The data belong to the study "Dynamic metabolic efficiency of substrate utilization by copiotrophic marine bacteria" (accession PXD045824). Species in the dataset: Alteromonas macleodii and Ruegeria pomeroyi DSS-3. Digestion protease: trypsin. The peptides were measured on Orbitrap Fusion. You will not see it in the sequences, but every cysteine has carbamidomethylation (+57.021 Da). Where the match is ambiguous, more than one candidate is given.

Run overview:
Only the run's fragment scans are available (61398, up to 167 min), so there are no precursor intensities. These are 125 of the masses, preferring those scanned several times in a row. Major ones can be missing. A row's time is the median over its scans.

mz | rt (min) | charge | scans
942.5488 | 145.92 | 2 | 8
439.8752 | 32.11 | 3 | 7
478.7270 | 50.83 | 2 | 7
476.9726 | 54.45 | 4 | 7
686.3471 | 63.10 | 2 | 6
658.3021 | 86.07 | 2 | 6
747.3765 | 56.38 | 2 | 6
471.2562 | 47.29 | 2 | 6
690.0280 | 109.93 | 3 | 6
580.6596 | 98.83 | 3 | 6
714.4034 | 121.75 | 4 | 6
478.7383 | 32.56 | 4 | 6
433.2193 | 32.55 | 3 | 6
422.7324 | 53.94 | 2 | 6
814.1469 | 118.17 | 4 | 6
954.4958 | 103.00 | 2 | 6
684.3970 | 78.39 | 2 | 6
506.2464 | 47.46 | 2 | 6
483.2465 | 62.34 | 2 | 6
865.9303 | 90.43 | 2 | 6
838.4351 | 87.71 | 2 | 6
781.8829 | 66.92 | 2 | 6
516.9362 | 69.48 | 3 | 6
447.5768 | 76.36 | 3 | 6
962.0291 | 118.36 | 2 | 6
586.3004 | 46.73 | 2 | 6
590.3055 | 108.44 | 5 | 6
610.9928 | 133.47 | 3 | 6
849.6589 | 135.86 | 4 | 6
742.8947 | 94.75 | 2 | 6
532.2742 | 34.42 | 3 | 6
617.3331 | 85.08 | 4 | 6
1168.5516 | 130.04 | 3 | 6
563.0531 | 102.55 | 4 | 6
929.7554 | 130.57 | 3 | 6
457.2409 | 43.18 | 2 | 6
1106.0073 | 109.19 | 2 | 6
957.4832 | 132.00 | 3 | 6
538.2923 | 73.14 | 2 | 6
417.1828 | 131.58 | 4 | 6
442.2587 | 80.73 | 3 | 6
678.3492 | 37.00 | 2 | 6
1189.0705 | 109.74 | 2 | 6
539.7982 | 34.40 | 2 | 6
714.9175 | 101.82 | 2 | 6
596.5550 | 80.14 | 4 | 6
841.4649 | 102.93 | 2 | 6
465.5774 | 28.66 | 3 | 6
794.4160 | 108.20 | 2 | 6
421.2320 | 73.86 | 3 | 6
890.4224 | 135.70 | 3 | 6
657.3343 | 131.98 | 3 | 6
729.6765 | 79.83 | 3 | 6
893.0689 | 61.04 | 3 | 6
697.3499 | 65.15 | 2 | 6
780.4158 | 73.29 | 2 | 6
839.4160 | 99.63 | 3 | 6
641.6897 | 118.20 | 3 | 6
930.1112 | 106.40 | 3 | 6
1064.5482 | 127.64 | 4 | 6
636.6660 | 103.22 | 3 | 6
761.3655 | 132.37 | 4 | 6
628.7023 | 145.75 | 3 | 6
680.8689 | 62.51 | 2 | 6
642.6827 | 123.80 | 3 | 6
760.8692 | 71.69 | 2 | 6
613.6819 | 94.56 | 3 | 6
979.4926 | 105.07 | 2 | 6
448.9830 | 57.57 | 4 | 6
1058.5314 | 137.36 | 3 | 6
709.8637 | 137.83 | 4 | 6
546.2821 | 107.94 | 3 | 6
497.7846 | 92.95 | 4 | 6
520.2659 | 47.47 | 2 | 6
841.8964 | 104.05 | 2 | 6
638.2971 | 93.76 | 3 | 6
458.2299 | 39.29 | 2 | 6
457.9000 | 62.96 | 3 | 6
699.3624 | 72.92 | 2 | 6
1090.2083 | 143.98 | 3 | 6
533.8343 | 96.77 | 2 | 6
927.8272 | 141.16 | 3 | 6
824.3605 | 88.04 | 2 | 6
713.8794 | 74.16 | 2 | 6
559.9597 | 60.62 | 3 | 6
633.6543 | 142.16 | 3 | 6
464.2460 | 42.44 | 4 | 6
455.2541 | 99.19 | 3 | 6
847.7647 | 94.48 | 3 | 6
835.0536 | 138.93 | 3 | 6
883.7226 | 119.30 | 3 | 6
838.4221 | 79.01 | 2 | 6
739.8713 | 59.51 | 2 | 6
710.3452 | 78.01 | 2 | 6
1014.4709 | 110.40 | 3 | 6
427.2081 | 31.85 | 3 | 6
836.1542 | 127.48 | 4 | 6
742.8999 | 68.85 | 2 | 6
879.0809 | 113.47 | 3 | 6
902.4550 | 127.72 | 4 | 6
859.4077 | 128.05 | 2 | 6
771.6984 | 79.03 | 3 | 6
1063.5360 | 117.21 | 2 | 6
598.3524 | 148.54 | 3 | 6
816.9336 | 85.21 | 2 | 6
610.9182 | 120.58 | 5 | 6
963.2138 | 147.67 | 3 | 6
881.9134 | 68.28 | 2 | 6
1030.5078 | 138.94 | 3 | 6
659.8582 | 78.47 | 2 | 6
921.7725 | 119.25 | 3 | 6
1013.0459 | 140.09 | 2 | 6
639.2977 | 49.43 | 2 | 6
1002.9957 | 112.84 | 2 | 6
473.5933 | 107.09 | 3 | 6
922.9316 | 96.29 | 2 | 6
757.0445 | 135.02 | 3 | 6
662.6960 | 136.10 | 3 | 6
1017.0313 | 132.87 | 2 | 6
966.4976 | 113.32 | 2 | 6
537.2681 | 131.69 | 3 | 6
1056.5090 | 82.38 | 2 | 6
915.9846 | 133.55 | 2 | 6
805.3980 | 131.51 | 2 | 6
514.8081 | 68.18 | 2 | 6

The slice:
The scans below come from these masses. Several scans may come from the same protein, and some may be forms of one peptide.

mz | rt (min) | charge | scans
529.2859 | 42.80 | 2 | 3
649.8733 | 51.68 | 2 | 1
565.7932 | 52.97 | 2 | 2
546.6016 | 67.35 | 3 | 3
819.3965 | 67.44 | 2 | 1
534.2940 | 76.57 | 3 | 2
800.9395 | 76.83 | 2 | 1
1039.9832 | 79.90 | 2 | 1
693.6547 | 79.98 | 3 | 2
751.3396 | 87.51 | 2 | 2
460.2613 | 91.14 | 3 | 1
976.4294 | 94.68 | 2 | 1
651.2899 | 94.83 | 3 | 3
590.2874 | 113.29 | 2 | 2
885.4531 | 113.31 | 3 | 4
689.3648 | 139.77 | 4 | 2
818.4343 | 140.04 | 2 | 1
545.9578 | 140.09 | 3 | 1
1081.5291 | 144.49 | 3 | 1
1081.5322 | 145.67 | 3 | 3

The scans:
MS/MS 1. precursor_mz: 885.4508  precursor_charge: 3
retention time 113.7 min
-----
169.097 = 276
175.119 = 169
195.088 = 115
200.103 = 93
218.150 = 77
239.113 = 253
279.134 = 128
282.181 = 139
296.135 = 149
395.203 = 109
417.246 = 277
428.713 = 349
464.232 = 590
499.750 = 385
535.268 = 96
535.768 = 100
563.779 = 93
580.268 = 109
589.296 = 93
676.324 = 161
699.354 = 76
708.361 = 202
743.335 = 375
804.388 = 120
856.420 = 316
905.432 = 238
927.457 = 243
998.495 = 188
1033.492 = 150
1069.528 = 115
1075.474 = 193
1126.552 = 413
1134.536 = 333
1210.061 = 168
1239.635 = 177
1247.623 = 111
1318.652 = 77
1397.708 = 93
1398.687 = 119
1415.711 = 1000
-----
What it could be:
#1 HEIEAYLAAAGLPALTQTQSGDLER, probability 0.99
From: Glutamate--tRNA ligase 2 (gltX2, Q5LRH2)
Marked peaks:
169.097  int(PA)
175.119  y1
200.103  int(AAG)
239.113  a2
282.181  int(LPA)
417.246  y3
428.713  b7 2+
464.232  b8 2+
499.750  b9 2+
535.268  b10 2+
535.768  b10 2+ isotope
563.779  b11 2+
580.268  b5
589.296  y5
676.324  y6
699.354  y13-H2O 2+
708.361  y13 2+
743.335  b6
804.388  y7
856.420  b7
905.432  y8
927.457  b8
998.495  b9
1033.492  y9
1069.528  b10
1126.552  b11
1134.536  y10
1239.635  b12
1247.623  y11
1318.652  y12
1397.708  y13-H2O
1398.687  y13-NH3
1415.711  y13

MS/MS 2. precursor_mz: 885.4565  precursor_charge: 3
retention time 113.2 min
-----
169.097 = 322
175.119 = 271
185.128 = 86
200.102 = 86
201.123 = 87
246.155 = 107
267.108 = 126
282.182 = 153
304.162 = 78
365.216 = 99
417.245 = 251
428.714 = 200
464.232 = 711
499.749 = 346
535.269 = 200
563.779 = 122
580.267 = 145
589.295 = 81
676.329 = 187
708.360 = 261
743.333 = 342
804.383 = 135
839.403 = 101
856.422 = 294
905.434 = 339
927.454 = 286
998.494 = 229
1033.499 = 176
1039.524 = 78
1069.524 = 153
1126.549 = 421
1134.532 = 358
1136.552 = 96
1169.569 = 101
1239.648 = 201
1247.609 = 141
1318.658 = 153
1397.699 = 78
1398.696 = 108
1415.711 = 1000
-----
The same precursor as scan 1. Recurring here: scan 1's y7, y8, y9, y10, y11, y12, y13 and y13 2+.
What it could be:
#1 HEIEAYLAAAGLPALTQTQSGDLER, probability 0.90
From: Glutamate--tRNA ligase 2 (gltX2, Q5LRH2)
Marked peaks:
169.097  int(PA)
175.119  y1
185.128  int(LA)
200.102  int(AAG)
267.108  b2
282.182  int(LPA)
304.162  y2
417.245  y3
428.714  b7 2+
464.232  b8 2+
499.749  b9 2+
535.269  b10 2+
563.779  b11 2+
580.267  b5
589.295  y5
676.329  y6
708.360  y13 2+
743.333  b6
804.383  y7
856.422  b7
905.434  y8
927.454  b8
998.494  b9
1033.499  y9
1069.524  b10
1126.549  b11
1134.532  y10
1239.648  b12
1247.609  y11
1318.658  y12
1397.699  y13-H2O
1398.696  y13-NH3
1415.711  y13

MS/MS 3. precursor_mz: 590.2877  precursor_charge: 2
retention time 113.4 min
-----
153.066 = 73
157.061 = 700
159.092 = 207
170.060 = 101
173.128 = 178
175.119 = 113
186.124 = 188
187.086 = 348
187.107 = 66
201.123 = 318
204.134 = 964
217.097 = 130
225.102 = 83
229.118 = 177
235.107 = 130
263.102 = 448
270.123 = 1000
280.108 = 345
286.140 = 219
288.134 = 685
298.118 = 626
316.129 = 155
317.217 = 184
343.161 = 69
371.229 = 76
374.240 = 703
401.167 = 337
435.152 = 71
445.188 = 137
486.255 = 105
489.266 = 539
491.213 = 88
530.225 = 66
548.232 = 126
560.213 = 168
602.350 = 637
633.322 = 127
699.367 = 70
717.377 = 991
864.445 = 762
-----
What it could be:
#1 EWFDLDGIGK, probability 0.99
From: Glutamate--tRNA ligase 2 (gltX2, Q5LRH2)
Marked peaks:
159.092  imm. W
186.124  y2-H2O
187.107  y2-NH3
201.123  int(DL-CO)
204.134  y2
229.118  int(DL)
235.107  int(FD-CO)
263.102  int(FD)
286.140  int(LDG)
288.134  a2
298.118  b2-H2O
316.129  b2
317.217  y3
343.161  int(DGIG)
374.240  y4
401.167  int(DLDG)
445.188  b3-H2O
489.266  y5
491.213  int(FDLD)
560.213  b4-H2O
602.350  y6
699.367  y7-H2O
717.377  y7
864.445  y8

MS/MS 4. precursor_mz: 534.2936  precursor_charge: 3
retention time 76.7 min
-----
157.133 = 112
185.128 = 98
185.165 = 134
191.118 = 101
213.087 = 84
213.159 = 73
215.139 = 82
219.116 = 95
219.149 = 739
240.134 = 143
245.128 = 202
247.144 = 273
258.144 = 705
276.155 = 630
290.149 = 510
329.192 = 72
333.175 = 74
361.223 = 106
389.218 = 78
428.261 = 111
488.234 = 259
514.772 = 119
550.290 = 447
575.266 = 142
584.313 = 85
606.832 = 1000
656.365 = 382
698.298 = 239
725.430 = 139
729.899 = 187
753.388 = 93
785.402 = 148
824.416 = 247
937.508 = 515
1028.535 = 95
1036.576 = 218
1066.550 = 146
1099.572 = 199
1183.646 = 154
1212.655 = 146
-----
What it could be:
#1 AAFVLASRPISPDEK, probability 0.99
From: Glutamate--tRNA ligase 2 (gltX2, Q5LRH2)
Marked peaks:
157.133  int(LA-CO)
185.128  int(LA)
185.165  int(VL-CO)
213.087  int(PD)
213.159  int(VL)
219.149  int(FV-CO)
247.144  int(FV)
258.144  y2-H2O
276.155  y2
290.149  b3
361.223  a4
389.218  b4
428.261  int(LASR)
488.234  y4
514.772  y9 2+
550.290  y10 2+
575.266  y5
606.832  y11 2+
656.365  y12 2+
729.899  y13 2+
785.402  y7
1028.535  y9
1099.572  y10
1212.655  y11

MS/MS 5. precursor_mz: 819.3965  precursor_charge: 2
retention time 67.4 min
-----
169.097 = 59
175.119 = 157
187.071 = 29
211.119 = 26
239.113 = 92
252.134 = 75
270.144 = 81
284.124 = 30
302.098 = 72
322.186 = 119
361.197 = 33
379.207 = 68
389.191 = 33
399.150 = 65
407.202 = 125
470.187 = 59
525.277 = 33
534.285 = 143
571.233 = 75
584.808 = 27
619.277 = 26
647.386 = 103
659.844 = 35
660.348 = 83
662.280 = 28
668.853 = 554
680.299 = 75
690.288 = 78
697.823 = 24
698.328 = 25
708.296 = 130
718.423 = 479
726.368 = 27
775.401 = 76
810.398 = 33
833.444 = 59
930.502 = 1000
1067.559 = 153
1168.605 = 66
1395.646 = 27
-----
What it could be:
#1 DADPATHPDAPYVIR, probability 0.99
From: Glutamate--tRNA ligase 2 (gltX2, Q5LRH2)
Marked peaks:
169.097  int(PA)
175.119  y1
187.071  b2
211.119  int(TH-CO)
239.113  int(TH)
252.134  int(PAT-H2O)
270.144  int(PAT)
284.124  int(ADP)
302.098  b3
399.150  b4
407.202  int(PATH)
470.187  b5
525.277  y9-H2O 2+
534.285  y9 2+
571.233  b6
584.808  y10 2+
647.386  y5
659.844  y12-H2O 2+
668.853  y12 2+
680.299  a7
690.288  b7-H2O
708.296  b7
718.423  y6
726.368  y13 2+
810.398  precursor-H2O 2+
833.444  y7
930.502  y8
1067.559  y9
1168.605  y10

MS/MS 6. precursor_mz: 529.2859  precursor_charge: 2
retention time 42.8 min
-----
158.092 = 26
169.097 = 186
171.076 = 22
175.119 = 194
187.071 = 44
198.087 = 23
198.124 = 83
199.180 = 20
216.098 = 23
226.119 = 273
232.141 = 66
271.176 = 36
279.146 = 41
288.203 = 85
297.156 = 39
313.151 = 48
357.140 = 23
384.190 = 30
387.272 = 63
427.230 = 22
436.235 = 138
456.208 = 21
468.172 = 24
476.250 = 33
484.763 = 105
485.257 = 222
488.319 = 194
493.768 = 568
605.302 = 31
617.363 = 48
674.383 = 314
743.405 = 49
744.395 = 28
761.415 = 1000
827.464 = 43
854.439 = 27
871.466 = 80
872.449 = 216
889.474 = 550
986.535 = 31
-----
What it could be:
#1 APQSGETVIR, probability 0.99
From: Glutamate--tRNA ligase 2 (gltX2, Q5LRH2)
Marked peaks:
158.092  y1-NH3
169.097  b2
175.119  y1
187.071  int(GE)
198.087  int(QS-H2O)
198.124  int(PQ-CO)
216.098  int(QS)
226.119  int(PQ)
271.176  y2-NH3
279.146  b3-H2O
288.203  y2
297.156  b3
313.151  int(PQS)
384.190  b4
387.272  y3
436.235  y8-H2O 2+
484.763  y9-H2O 2+
485.257  y9-NH3 2+
488.319  y4
493.768  y9 2+
617.363  y5
674.383  y6
743.405  y7-H2O
744.395  y7-NH3
761.415  y7
871.466  y8-H2O
872.449  y8-NH3
889.474  y8
986.535  y9

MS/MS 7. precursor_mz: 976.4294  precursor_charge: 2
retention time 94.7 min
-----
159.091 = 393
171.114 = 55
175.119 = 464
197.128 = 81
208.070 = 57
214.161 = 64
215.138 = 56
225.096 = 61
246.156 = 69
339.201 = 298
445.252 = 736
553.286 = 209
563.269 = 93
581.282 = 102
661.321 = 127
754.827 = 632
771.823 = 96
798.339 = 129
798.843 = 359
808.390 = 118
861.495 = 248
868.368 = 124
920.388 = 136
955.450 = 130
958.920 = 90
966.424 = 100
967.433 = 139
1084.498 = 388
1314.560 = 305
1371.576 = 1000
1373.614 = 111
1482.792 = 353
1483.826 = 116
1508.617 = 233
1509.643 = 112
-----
What it could be:
#1 LGWSHGDDEFFTDAQAR, probability 0.99
From: Glutamate--tRNA ligase 2 (gltX2, Q5LRH2)
Marked peaks:
159.091  imm. W
171.114  b2
175.119  y1
225.096  int(SH)
246.156  y2
445.252  y4
553.286  a5
563.269  b5-H2O
581.282  b5
661.321  y6
754.827  y13 2+
798.339  y14 2+
808.390  y7
868.368  b8
955.450  y8
967.433  precursor-H2O 2+
1084.498  y9
1314.560  y11
1371.576  y12
1508.617  y13

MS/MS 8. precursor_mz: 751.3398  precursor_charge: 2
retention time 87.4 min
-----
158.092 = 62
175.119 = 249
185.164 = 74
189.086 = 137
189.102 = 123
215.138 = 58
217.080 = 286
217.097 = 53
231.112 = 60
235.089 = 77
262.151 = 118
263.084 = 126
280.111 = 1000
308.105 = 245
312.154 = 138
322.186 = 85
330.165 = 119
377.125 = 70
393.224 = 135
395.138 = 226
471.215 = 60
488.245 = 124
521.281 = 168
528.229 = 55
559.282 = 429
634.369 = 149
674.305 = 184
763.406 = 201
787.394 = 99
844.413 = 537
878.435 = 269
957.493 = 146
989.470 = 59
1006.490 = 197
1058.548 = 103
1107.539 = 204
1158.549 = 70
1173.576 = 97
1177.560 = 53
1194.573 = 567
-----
What it could be:
#1 CFSTQDEIQAFR, probability 0.99
From: Glutamate--tRNA ligase 2 (gltX2, Q5LRH2)
Marked peaks:
158.092  y1-NH3
175.119  y1
189.086  int(ST)
280.111  a2
308.105  b2
322.186  y2
377.125  b3-H2O
393.224  y3
395.138  b3
521.281  y4
634.369  y5
763.406  y6
878.435  y7
989.470  y8-NH3
1006.490  y8
1107.539  y9
1194.573  y10
Probably co-isolated: SELDTLGLDAPESR [z=2] - b2 217.080, y2 262.151, b3 330.165, y4 488.245, y5 559.282, y6 674.305, y7 787.394, y8 844.413, y9 957.493, y10 1058.548, y11 1173.576

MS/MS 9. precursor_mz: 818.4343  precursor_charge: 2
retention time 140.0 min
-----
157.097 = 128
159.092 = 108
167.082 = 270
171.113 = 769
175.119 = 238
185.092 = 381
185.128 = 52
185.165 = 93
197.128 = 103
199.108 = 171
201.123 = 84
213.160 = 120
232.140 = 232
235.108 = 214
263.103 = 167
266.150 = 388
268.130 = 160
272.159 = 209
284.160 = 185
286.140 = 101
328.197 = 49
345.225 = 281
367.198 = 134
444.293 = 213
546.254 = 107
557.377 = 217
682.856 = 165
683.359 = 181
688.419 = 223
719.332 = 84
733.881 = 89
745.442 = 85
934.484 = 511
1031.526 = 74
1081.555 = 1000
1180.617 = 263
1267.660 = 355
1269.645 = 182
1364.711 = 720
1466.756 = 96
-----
What it could be:
#1 AVTPSVFDMMLVLGR, probability 0.99
From: Glutamate--tRNA ligase 2 (gltX2, Q5LRH2)
Marked peaks:
157.097  int(PS-CO)
167.082  int(PS-H2O)
171.113  b2
175.119  y1
185.092  int(PS)
185.165  int(LV-CO)
199.108  int(TP)
201.123  int(VT)
213.160  int(LV)
232.140  y2
235.108  int(FD-CO)
263.103  int(FD)
266.150  int(PSV-H2O)
268.130  int(TPS-H2O)
272.159  b3
284.160  int(PSV)
286.140  int(TPS)
328.197  y3-NH3
345.225  y3
444.293  y4
546.254  int(PSVFD)
557.377  y5
682.856  y12 2+
683.359  y12 2+ isotope
688.419  y6
934.484  y8
1081.555  y9
1180.617  y10
1267.660  y11
1364.711  y12

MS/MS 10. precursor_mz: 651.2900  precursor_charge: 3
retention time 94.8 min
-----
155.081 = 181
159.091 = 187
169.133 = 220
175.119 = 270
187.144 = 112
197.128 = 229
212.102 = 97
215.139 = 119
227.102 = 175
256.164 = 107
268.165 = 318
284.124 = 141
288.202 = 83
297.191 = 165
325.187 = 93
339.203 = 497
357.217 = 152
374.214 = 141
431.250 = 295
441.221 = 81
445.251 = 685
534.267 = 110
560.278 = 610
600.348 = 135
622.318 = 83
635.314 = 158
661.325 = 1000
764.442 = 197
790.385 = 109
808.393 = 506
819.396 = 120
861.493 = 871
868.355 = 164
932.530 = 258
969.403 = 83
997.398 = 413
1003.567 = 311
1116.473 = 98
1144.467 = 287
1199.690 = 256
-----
The same neutral mass as scan 7, at another charge and at about the same time. Recurring here: scan 7's b8, y1, y4, y6 and y7.
What it could be:
#1 LGWSHGDDEFFTDAQAR, probability 0.99
From: Glutamate--tRNA ligase 2 (gltX2, Q5LRH2)
Marked peaks:
159.091  imm. W
175.119  y1
374.214  y3
445.251  y4
560.278  y5
661.325  y6
790.385  y7-H2O
808.393  y7
868.355  b8
969.403  a9
997.398  b9
1116.473  a10
1144.467  b10

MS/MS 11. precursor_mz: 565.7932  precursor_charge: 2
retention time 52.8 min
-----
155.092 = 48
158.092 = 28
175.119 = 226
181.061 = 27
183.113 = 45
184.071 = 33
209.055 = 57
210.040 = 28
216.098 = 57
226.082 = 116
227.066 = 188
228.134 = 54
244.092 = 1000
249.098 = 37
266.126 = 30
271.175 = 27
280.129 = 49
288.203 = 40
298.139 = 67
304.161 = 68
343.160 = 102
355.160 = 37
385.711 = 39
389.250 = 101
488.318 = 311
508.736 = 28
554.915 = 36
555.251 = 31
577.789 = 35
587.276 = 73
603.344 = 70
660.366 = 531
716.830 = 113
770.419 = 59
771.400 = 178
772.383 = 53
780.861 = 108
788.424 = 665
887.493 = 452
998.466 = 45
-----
What it could be:
#1 DQVQGDVTIR, probability 0.99
From: Glutamate--tRNA ligase 2 (gltX2, Q5LRH2)
Marked peaks:
158.092  y1-NH3
175.119  y1
216.098  a2
226.082  b2-H2O
227.066  b2-NH3
228.134  int(QV)
244.092  b2
271.175  y2-NH3
288.203  y2
343.160  b3
385.711  y7-H2O 2+
389.250  y3
488.318  y4
603.344  y5
660.366  y6
770.419  y7-H2O
771.400  y7-NH3
788.424  y7
887.493  y8

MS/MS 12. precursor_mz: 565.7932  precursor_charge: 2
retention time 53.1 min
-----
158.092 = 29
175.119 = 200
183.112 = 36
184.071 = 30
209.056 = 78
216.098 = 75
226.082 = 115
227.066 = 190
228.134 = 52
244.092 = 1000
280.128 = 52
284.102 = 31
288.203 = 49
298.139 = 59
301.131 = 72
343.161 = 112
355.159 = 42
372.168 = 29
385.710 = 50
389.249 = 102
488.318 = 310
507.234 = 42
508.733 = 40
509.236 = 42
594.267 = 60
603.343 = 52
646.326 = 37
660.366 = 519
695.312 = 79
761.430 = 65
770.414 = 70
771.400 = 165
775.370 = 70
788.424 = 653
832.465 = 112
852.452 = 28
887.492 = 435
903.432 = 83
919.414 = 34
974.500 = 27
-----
The same precursor as scan 11 and at about the same time. The peaks in common include scan 11's y1, y2, y3, y4, y5, y6, y7 and y8.
What it could be:
#1 DQVQGDVTIR, probability 0.99
From: Glutamate--tRNA ligase 2 (gltX2, Q5LRH2)
Marked peaks:
158.092  y1-NH3
175.119  y1
216.098  a2
226.082  b2-H2O
227.066  b2-NH3
228.134  int(QV)
244.092  b2
288.203  y2
343.161  b3
385.710  y7-H2O 2+
389.249  y3
488.318  y4
603.343  y5
660.366  y6
770.414  y7-H2O
771.400  y7-NH3
788.424  y7
887.492  y8

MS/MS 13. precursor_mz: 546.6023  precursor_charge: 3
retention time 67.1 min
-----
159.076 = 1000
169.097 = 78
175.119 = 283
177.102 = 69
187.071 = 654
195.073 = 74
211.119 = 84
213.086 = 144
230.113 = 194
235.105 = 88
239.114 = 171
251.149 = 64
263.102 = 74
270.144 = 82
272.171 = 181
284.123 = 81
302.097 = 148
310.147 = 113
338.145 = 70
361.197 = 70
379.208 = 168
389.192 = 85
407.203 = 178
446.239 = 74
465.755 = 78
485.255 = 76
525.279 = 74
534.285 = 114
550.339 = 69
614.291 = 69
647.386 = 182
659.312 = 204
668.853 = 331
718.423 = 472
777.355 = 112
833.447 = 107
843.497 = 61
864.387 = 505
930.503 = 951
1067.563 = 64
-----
The same neutral mass as scan 5, at another charge and at about the same time. The peaks in common include scan 5's y1, y5, y6, y7, y8, y9, y9 2+ and y12 2+.
What it could be:
#1 DADPATHPDAPYVIR, probability 0.99
From: Glutamate--tRNA ligase 2 (gltX2, Q5LRH2)
Marked peaks:
159.076  a2
169.097  int(PA)
175.119  y1
187.071  b2
211.119  int(TH-CO)
213.086  int(DP)
239.114  int(TH)
270.144  int(PAT)
284.123  int(ADP)
302.097  b3
407.203  int(PATH)
446.239  y12 3+
465.755  y8 2+
525.279  y9-H2O 2+
534.285  y9 2+
550.339  y4
647.386  y5
668.853  y12 2+
718.423  y6
833.447  y7
930.503  y8
1067.563  y9

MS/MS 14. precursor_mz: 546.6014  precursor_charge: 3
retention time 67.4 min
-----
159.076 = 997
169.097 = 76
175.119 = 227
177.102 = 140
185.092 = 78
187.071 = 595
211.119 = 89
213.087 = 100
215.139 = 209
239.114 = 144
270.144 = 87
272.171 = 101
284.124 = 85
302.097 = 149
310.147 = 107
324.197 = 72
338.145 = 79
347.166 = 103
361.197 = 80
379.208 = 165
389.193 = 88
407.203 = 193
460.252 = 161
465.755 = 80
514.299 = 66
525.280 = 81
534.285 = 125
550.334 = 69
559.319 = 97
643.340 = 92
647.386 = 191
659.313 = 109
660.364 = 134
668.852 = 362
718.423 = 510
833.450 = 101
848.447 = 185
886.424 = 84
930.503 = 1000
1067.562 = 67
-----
Same precursor as scan 13 and at about the same time. The peaks in common include that scan's y5, y6, y7, y8, y8 2+, y9, y9 2+ and y12 2+.
What it could be:
#1 DADPATHPDAPYVIR, probability 0.99
From: Glutamate--tRNA ligase 2 (gltX2, Q5LRH2)
Marked peaks:
159.076  a2
169.097  int(PA)
175.119  y1
185.092  int(DP-CO)
187.071  b2
211.119  int(TH-CO)
213.087  int(DP)
239.114  int(TH)
270.144  int(PAT)
284.124  int(ADP)
302.097  b3
324.197  y5 2+
407.203  int(PATH)
465.755  y8 2+
525.280  y9-H2O 2+
534.285  y9 2+
550.334  y4
647.386  y5
668.852  y12 2+
718.423  y6
833.450  y7
930.503  y8
1067.562  y9
Probably co-isolated: ELSTTVLGDR [z=2] - y3 347.166, y4 460.252, y5 559.319, y6 660.364, y8 848.447

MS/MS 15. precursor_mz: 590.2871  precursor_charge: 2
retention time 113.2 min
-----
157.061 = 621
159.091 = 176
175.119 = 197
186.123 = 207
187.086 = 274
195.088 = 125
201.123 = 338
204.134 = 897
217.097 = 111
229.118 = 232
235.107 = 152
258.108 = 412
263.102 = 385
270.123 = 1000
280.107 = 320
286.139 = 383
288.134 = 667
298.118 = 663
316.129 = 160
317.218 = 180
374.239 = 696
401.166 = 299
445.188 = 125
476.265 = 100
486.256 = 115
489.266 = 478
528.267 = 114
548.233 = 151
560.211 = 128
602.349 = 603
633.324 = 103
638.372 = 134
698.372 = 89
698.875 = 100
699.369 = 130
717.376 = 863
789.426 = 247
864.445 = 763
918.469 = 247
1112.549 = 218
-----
The same precursor as scan 3 and at about the same time. The peaks in common include scan 3's b2, y2, y3, y4, y5, y6, y7 and y8.
What it could be:
#1 EWFDLDGIGK, probability 0.99
From: Glutamate--tRNA ligase 2 (gltX2, Q5LRH2)
Marked peaks:
159.091  imm. W
186.123  y2-H2O
201.123  int(DL-CO)
204.134  y2
229.118  int(DL)
235.107  int(FD-CO)
263.102  int(FD)
286.139  int(LDG)
288.134  a2
298.118  b2-H2O
316.129  b2
317.218  y3
374.239  y4
401.166  int(DLDG)
445.188  b3-H2O
489.266  y5
560.211  b4-H2O
602.349  y6
699.369  y7-H2O
717.376  y7
864.445  y8
Probably co-isolated: AADLGLLGHEAELAVMR [z=3] - y1 175.119, b3 258.108, y4 476.265, y7 789.426, y8 918.469, y10 1112.549

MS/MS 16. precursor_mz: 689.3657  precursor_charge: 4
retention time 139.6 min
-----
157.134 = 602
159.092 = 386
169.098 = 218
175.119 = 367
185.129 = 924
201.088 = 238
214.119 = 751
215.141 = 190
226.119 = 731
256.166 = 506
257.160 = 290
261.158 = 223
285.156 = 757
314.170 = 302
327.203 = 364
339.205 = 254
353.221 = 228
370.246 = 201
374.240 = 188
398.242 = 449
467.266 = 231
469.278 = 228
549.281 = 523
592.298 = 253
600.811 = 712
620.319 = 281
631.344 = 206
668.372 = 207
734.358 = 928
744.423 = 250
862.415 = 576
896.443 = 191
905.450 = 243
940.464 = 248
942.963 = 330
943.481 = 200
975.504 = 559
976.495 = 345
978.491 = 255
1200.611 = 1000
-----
What it could be:
#1 AAAALASVSDGILAELTPQLQNASWTR, probability 0.90
From: Glutamate--tRNA ligase 2 (gltX2, Q5LRH2)
Marked peaks:
157.134  int(AL-CO)
159.092  imm. W
175.119  y1
185.129  int(AL)
201.088  int(AE)
214.119  b3
215.141  int(LT)
226.119  int(PQ)
256.166  int(AAL)
257.160  a4
285.156  b4
314.170  int(LAE)
327.203  int(AAAL)
339.205  int(PQL)
370.246  a5
398.242  b5
467.266  int(PQLQ)
469.278  b6
549.281  y4
592.298  y10-NH3 2+
600.811  y10 2+
620.319  y5
734.358  y6
862.415  y7
896.443  b11-H2O
975.504  y8
1200.611  y10

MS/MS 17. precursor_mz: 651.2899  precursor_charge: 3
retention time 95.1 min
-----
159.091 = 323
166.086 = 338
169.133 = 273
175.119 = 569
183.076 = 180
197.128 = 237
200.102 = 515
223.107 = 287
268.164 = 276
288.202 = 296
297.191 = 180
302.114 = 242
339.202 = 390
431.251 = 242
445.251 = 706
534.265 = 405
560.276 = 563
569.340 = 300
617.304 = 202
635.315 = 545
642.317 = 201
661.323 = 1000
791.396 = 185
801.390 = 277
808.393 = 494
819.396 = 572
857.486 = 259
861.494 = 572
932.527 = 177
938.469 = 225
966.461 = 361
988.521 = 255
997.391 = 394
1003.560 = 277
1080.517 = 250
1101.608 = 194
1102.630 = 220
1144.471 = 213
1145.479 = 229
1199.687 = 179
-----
Same precursor as scan 10 and at about the same time. The peaks in common include that scan's b9, b10, y1, y4, y5, y6 and y7.
What it could be:
#1 LGWSHGDDEFFTDAQAR, probability 0.90
From: Glutamate--tRNA ligase 2 (gltX2, Q5LRH2)
Marked peaks:
159.091  imm. W
175.119  y1
445.251  y4
560.276  y5
661.323  y6
808.393  y7
997.391  b9
1144.471  b10
1145.479  b10 isotope

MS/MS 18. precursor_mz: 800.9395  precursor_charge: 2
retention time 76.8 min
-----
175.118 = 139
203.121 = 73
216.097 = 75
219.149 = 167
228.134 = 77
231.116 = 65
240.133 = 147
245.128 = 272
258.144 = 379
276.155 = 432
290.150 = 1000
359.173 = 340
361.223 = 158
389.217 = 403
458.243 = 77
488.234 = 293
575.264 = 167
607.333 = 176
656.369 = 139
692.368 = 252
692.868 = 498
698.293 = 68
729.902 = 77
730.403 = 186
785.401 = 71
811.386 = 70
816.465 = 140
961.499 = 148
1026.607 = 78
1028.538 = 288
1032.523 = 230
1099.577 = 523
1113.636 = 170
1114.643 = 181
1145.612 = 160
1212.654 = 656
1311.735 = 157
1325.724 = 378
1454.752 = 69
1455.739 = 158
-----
Same neutral mass as scan 4, at another charge and at about the same time. Shared peaks include that scan's y4, y5, y7, y9, y10, y11, y12 2+ and y13 2+.
What it could be:
#1 AAFVLASRPISPDEK, probability 0.99
From: Glutamate--tRNA ligase 2 (gltX2, Q5LRH2)
Marked peaks:
258.144  y2-H2O
276.155  y2
290.150  b3
361.223  a4
389.217  b4
488.234  y4
575.264  y5
656.369  y12 2+
729.902  y13 2+
785.401  y7
816.465  b8
1026.607  b10
1028.538  y9
1099.577  y10
1113.636  b11
1114.643  b11 isotope
1212.654  y11
1311.735  y12
1325.724  b13
1454.752  b14

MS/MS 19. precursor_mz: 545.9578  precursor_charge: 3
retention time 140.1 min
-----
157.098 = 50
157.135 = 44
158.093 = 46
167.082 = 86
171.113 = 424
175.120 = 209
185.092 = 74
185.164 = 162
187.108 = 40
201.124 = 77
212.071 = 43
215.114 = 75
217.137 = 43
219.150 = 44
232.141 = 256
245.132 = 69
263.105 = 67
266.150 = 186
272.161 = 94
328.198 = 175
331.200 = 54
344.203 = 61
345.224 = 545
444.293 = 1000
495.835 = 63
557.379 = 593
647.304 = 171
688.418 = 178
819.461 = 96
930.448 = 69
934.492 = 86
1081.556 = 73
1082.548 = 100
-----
Same neutral mass as scan 9, in a different charge state and at about the same time. Shared peaks include that scan's y1, y2, y3, y4, y5, y6, y8 and y9.
What it could be:
#1 AVTPSVFDMMLVLGR, probability 0.99
From: Glutamate--tRNA ligase 2 (gltX2, Q5LRH2)
Marked peaks:
157.098  int(PS-CO)
158.093  y1-NH3
167.082  int(PS-H2O)
171.113  b2
175.120  y1
185.092  int(PS)
187.108  int(SV)
201.124  int(VT)
215.114  y2-NH3
217.137  int(ML-CO)
232.141  y2
245.132  int(ML)
263.105  int(FD)
272.161  b3
328.198  y3-NH3
344.203  int(MLV)
345.224  y3
444.293  y4
557.379  y5
688.418  y6
819.461  y7
930.448  b9-H2O
934.492  y8
1081.556  y9

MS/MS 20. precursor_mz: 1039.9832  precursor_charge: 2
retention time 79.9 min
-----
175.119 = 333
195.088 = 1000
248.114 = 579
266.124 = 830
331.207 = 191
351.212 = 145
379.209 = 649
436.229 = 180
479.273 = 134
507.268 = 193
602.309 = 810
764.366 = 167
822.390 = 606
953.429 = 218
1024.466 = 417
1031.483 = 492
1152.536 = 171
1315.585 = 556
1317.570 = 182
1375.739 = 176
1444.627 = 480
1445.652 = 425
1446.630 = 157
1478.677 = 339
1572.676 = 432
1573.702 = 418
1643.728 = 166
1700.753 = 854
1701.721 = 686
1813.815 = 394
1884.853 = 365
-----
What it could be:
#1 HGALGAQEYQAMGYPAAGMR, probability 0.99
From: Glutamate--tRNA ligase 2 (gltX2, Q5LRH2)
Marked peaks:
175.119  y1
195.088  b2
248.114  b3-H2O
266.124  b3
351.212  a4
379.209  b4
436.229  b5
479.273  a6
507.268  b6
602.309  y6
764.366  b8
822.390  y8
953.429  y9
1024.466  y10
1152.536  y11
1315.585  y12
1444.627  y13
1572.676  y14
1643.728  y15
1700.753  y16
1813.815  y17
1884.853  y18

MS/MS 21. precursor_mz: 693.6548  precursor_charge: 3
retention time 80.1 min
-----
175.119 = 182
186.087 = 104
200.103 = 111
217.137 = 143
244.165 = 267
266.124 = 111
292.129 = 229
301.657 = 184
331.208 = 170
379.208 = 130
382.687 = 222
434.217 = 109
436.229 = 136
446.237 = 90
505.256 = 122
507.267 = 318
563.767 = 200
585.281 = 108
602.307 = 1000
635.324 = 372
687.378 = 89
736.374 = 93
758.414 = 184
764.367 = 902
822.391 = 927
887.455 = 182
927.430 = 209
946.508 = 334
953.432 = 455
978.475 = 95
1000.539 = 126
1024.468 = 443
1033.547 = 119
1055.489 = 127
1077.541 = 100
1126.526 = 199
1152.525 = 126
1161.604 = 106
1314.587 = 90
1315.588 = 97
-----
The same neutral mass as scan 20, in a different charge state and at about the same time. The peaks in common include that scan's b8, y1, y6, y8, y9, y10, y11 and y12.
What it could be:
#1 HGALGAQEYQAMGYPAAGMR, probability 0.99
From: Glutamate--tRNA ligase 2 (gltX2, Q5LRH2)
Marked peaks:
175.119  y1
200.103  int(AQ)
266.124  b3
292.129  int(YQ)
301.657  y6 2+
379.208  b4
382.687  b8 2+
434.217  y4
436.229  b5
505.256  y5
507.267  b6
563.767  b11 2+
585.281  y6-NH3
602.307  y6
635.324  b7
736.374  a8
764.367  b8
822.391  y8
927.430  b9
953.432  y9
1024.468  y10
1055.489  b10
1126.526  b11
1152.525  y11
1314.587  b13
1315.588  y12
Probably co-isolated: ANPDRPAQGAVIEAQLDVGR [z=3] - b2 186.087, y3 331.208, y4 446.237, y6 687.378, y7 758.414, y8 887.455, b10 978.475, y9 1000.539, b11 1077.541

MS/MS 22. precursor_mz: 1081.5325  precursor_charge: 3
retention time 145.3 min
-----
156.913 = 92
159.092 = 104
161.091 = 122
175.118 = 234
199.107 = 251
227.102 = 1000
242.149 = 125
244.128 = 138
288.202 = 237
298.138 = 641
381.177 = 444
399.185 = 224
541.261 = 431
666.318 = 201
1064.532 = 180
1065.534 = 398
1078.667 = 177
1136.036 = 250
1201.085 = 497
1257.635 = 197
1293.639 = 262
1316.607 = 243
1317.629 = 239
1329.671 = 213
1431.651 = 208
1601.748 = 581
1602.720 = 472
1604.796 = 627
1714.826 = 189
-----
What it could be:
#1 STPEATAAILQGMAWLGLDHDGEVISQFER, probability 0.90
From: Glutamate--tRNA ligase 2 (gltX2, Q5LRH2)
Marked peaks:
159.092  imm. W
161.091  a2
175.118  y1
244.128  int(ATA)
298.138  int(PEA)
399.185  int(TPEA)
541.261  int(PEATAA)
666.318  y5
1064.532  y9
1136.036  y20-NH3 2+
1201.085  y21 2+
1257.635  y22 2+
1316.607  y11
1431.651  y12
1601.748  y14
1714.826  y15

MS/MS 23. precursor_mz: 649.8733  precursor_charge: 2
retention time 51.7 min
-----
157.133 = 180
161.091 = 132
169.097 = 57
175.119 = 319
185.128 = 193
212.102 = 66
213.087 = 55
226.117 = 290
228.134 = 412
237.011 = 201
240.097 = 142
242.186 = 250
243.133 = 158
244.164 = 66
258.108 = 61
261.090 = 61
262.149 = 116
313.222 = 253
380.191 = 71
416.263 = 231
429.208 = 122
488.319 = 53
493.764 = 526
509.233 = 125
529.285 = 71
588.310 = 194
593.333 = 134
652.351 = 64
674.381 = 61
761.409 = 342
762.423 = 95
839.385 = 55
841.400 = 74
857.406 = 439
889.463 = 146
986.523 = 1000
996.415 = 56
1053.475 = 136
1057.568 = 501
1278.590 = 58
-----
Compared with scan 6, this peptide measures about 241.17 Da heavier. Shared peaks include that scan's y1, y4, y6, y7, y8, y9 and y9 2+.
What it could be:
#1 IKAPQSGETVIR, probability 0.99
From: Glutamate--tRNA ligase 2 (gltX2, Q5LRH2)
Marked peaks:
169.097  int(AP)
175.119  y1
226.117  int(PQ)
242.186  b2
313.222  b3
488.319  y4
493.764  y9 2+
529.285  y10 2+
593.333  y11 2+
674.381  y6
761.409  y7
889.463  y8
986.523  y9
1057.568  y10

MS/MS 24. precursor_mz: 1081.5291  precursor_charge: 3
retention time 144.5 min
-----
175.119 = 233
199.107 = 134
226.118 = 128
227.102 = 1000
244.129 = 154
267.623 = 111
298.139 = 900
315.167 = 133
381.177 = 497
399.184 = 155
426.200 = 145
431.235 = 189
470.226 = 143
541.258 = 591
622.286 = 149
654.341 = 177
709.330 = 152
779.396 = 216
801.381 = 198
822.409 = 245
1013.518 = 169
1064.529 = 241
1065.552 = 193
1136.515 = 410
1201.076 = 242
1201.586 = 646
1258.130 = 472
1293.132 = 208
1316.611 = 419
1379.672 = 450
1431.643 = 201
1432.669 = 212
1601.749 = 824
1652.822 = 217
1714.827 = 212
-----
The same precursor as scan 22. Recurring here: that scan's y1, y9, y11, y12, y14, y15 and y21 2+.
What it could be:
#1 STPEATAAILQGMAWLGLDHDGEVISQFER, probability 0.90
From: Glutamate--tRNA ligase 2 (gltX2, Q5LRH2)
Marked peaks:
175.119  y1
226.118  y3 2+
244.129  int(ATA)
298.139  int(PEA)
315.167  int(ATAA)
399.184  int(TPEA)
541.258  int(PEATAA)
779.396  y6
801.381  y14 2+
1064.529  y9
1065.552  b11-H2O
1201.076  y21 2+
1201.586  y21 2+ isotope
1293.132  y23 2+
1316.611  y11
1431.643  y12
1601.749  y14
1714.827  y15

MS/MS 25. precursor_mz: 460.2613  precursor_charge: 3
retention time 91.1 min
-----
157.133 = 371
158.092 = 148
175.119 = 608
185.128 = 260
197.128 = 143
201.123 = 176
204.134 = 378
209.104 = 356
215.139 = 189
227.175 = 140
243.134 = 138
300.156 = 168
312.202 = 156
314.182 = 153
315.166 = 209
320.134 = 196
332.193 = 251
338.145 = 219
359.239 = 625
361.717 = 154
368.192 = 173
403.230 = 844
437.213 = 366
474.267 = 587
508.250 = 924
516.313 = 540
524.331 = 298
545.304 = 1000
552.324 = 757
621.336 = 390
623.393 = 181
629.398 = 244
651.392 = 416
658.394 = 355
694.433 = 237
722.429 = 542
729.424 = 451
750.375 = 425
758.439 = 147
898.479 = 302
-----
What it could be:
#1 HAEVALELLAQGK, probability 0.99
From: Glutamate--tRNA ligase 2 (gltX2, Q5LRH2)
Marked peaks:
204.134  y2
209.104  b2
300.156  int(AEV)
314.182  y3-H2O
315.166  y3-NH3
320.134  b3-H2O
332.193  y3
338.145  b3
403.230  y4
437.213  b4
508.250  b5
516.313  y5
621.336  b6
629.398  y6
750.375  b7
758.439  y7

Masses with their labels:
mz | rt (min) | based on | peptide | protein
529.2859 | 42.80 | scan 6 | APQSGETVIR | gltX2
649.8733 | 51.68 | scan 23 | IKAPQSGETVIR | gltX2
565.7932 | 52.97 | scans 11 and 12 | DQVQGDVTIR | gltX2
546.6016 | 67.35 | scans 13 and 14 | DADPATHPDAPYVIR | gltX2
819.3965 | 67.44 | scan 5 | DADPATHPDAPYVIR | gltX2
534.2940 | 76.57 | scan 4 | AAFVLASRPISPDEK | gltX2
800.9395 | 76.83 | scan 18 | AAFVLASRPISPDEK | gltX2
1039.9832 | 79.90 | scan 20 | HGALGAQEYQAMGYPAAGMR | gltX2
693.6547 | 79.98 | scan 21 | HGALGAQEYQAMGYPAAGMR | gltX2
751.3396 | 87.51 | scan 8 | CFSTQDEIQAFR | gltX2
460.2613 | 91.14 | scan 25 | HAEVALELLAQGK | gltX2
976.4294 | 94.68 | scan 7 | LGWSHGDDEFFTDAQAR | gltX2
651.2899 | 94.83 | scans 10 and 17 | LGWSHGDDEFFTDAQAR | gltX2
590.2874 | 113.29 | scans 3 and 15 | EWFDLDGIGK | gltX2
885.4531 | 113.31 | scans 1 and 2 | HEIEAYLAAAGLPALTQTQSGDLER | gltX2
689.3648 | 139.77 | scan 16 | AAAALASVSDGILAELTPQLQNASWTR | gltX2
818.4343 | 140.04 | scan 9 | AVTPSVFDMMLVLGR | gltX2
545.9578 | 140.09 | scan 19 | AVTPSVFDMMLVLGR | gltX2
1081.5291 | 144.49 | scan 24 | STPEATAAILQGMAWLGLDHDGEVISQFER | gltX2
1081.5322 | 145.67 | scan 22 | STPEATAAILQGMAWLGLDHDGEVISQFER | gltX2

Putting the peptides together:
- Scans 1, 2, 3, 4, 5, 6, 7, 8, 9, 10, 11, 12, 13, 14, 15, 16, 17, 18, 19, 20, 21, 22, 23, 24 and 25: 14 peptides of Glutamate--tRNA ligase 2 (gltX2, Q5LRH2). These scans cover residues 51-80, 84-96, 100-111, 129-165, 244-263, 269-295, 323-347, 366-407 and 440-454 of its 468 residues.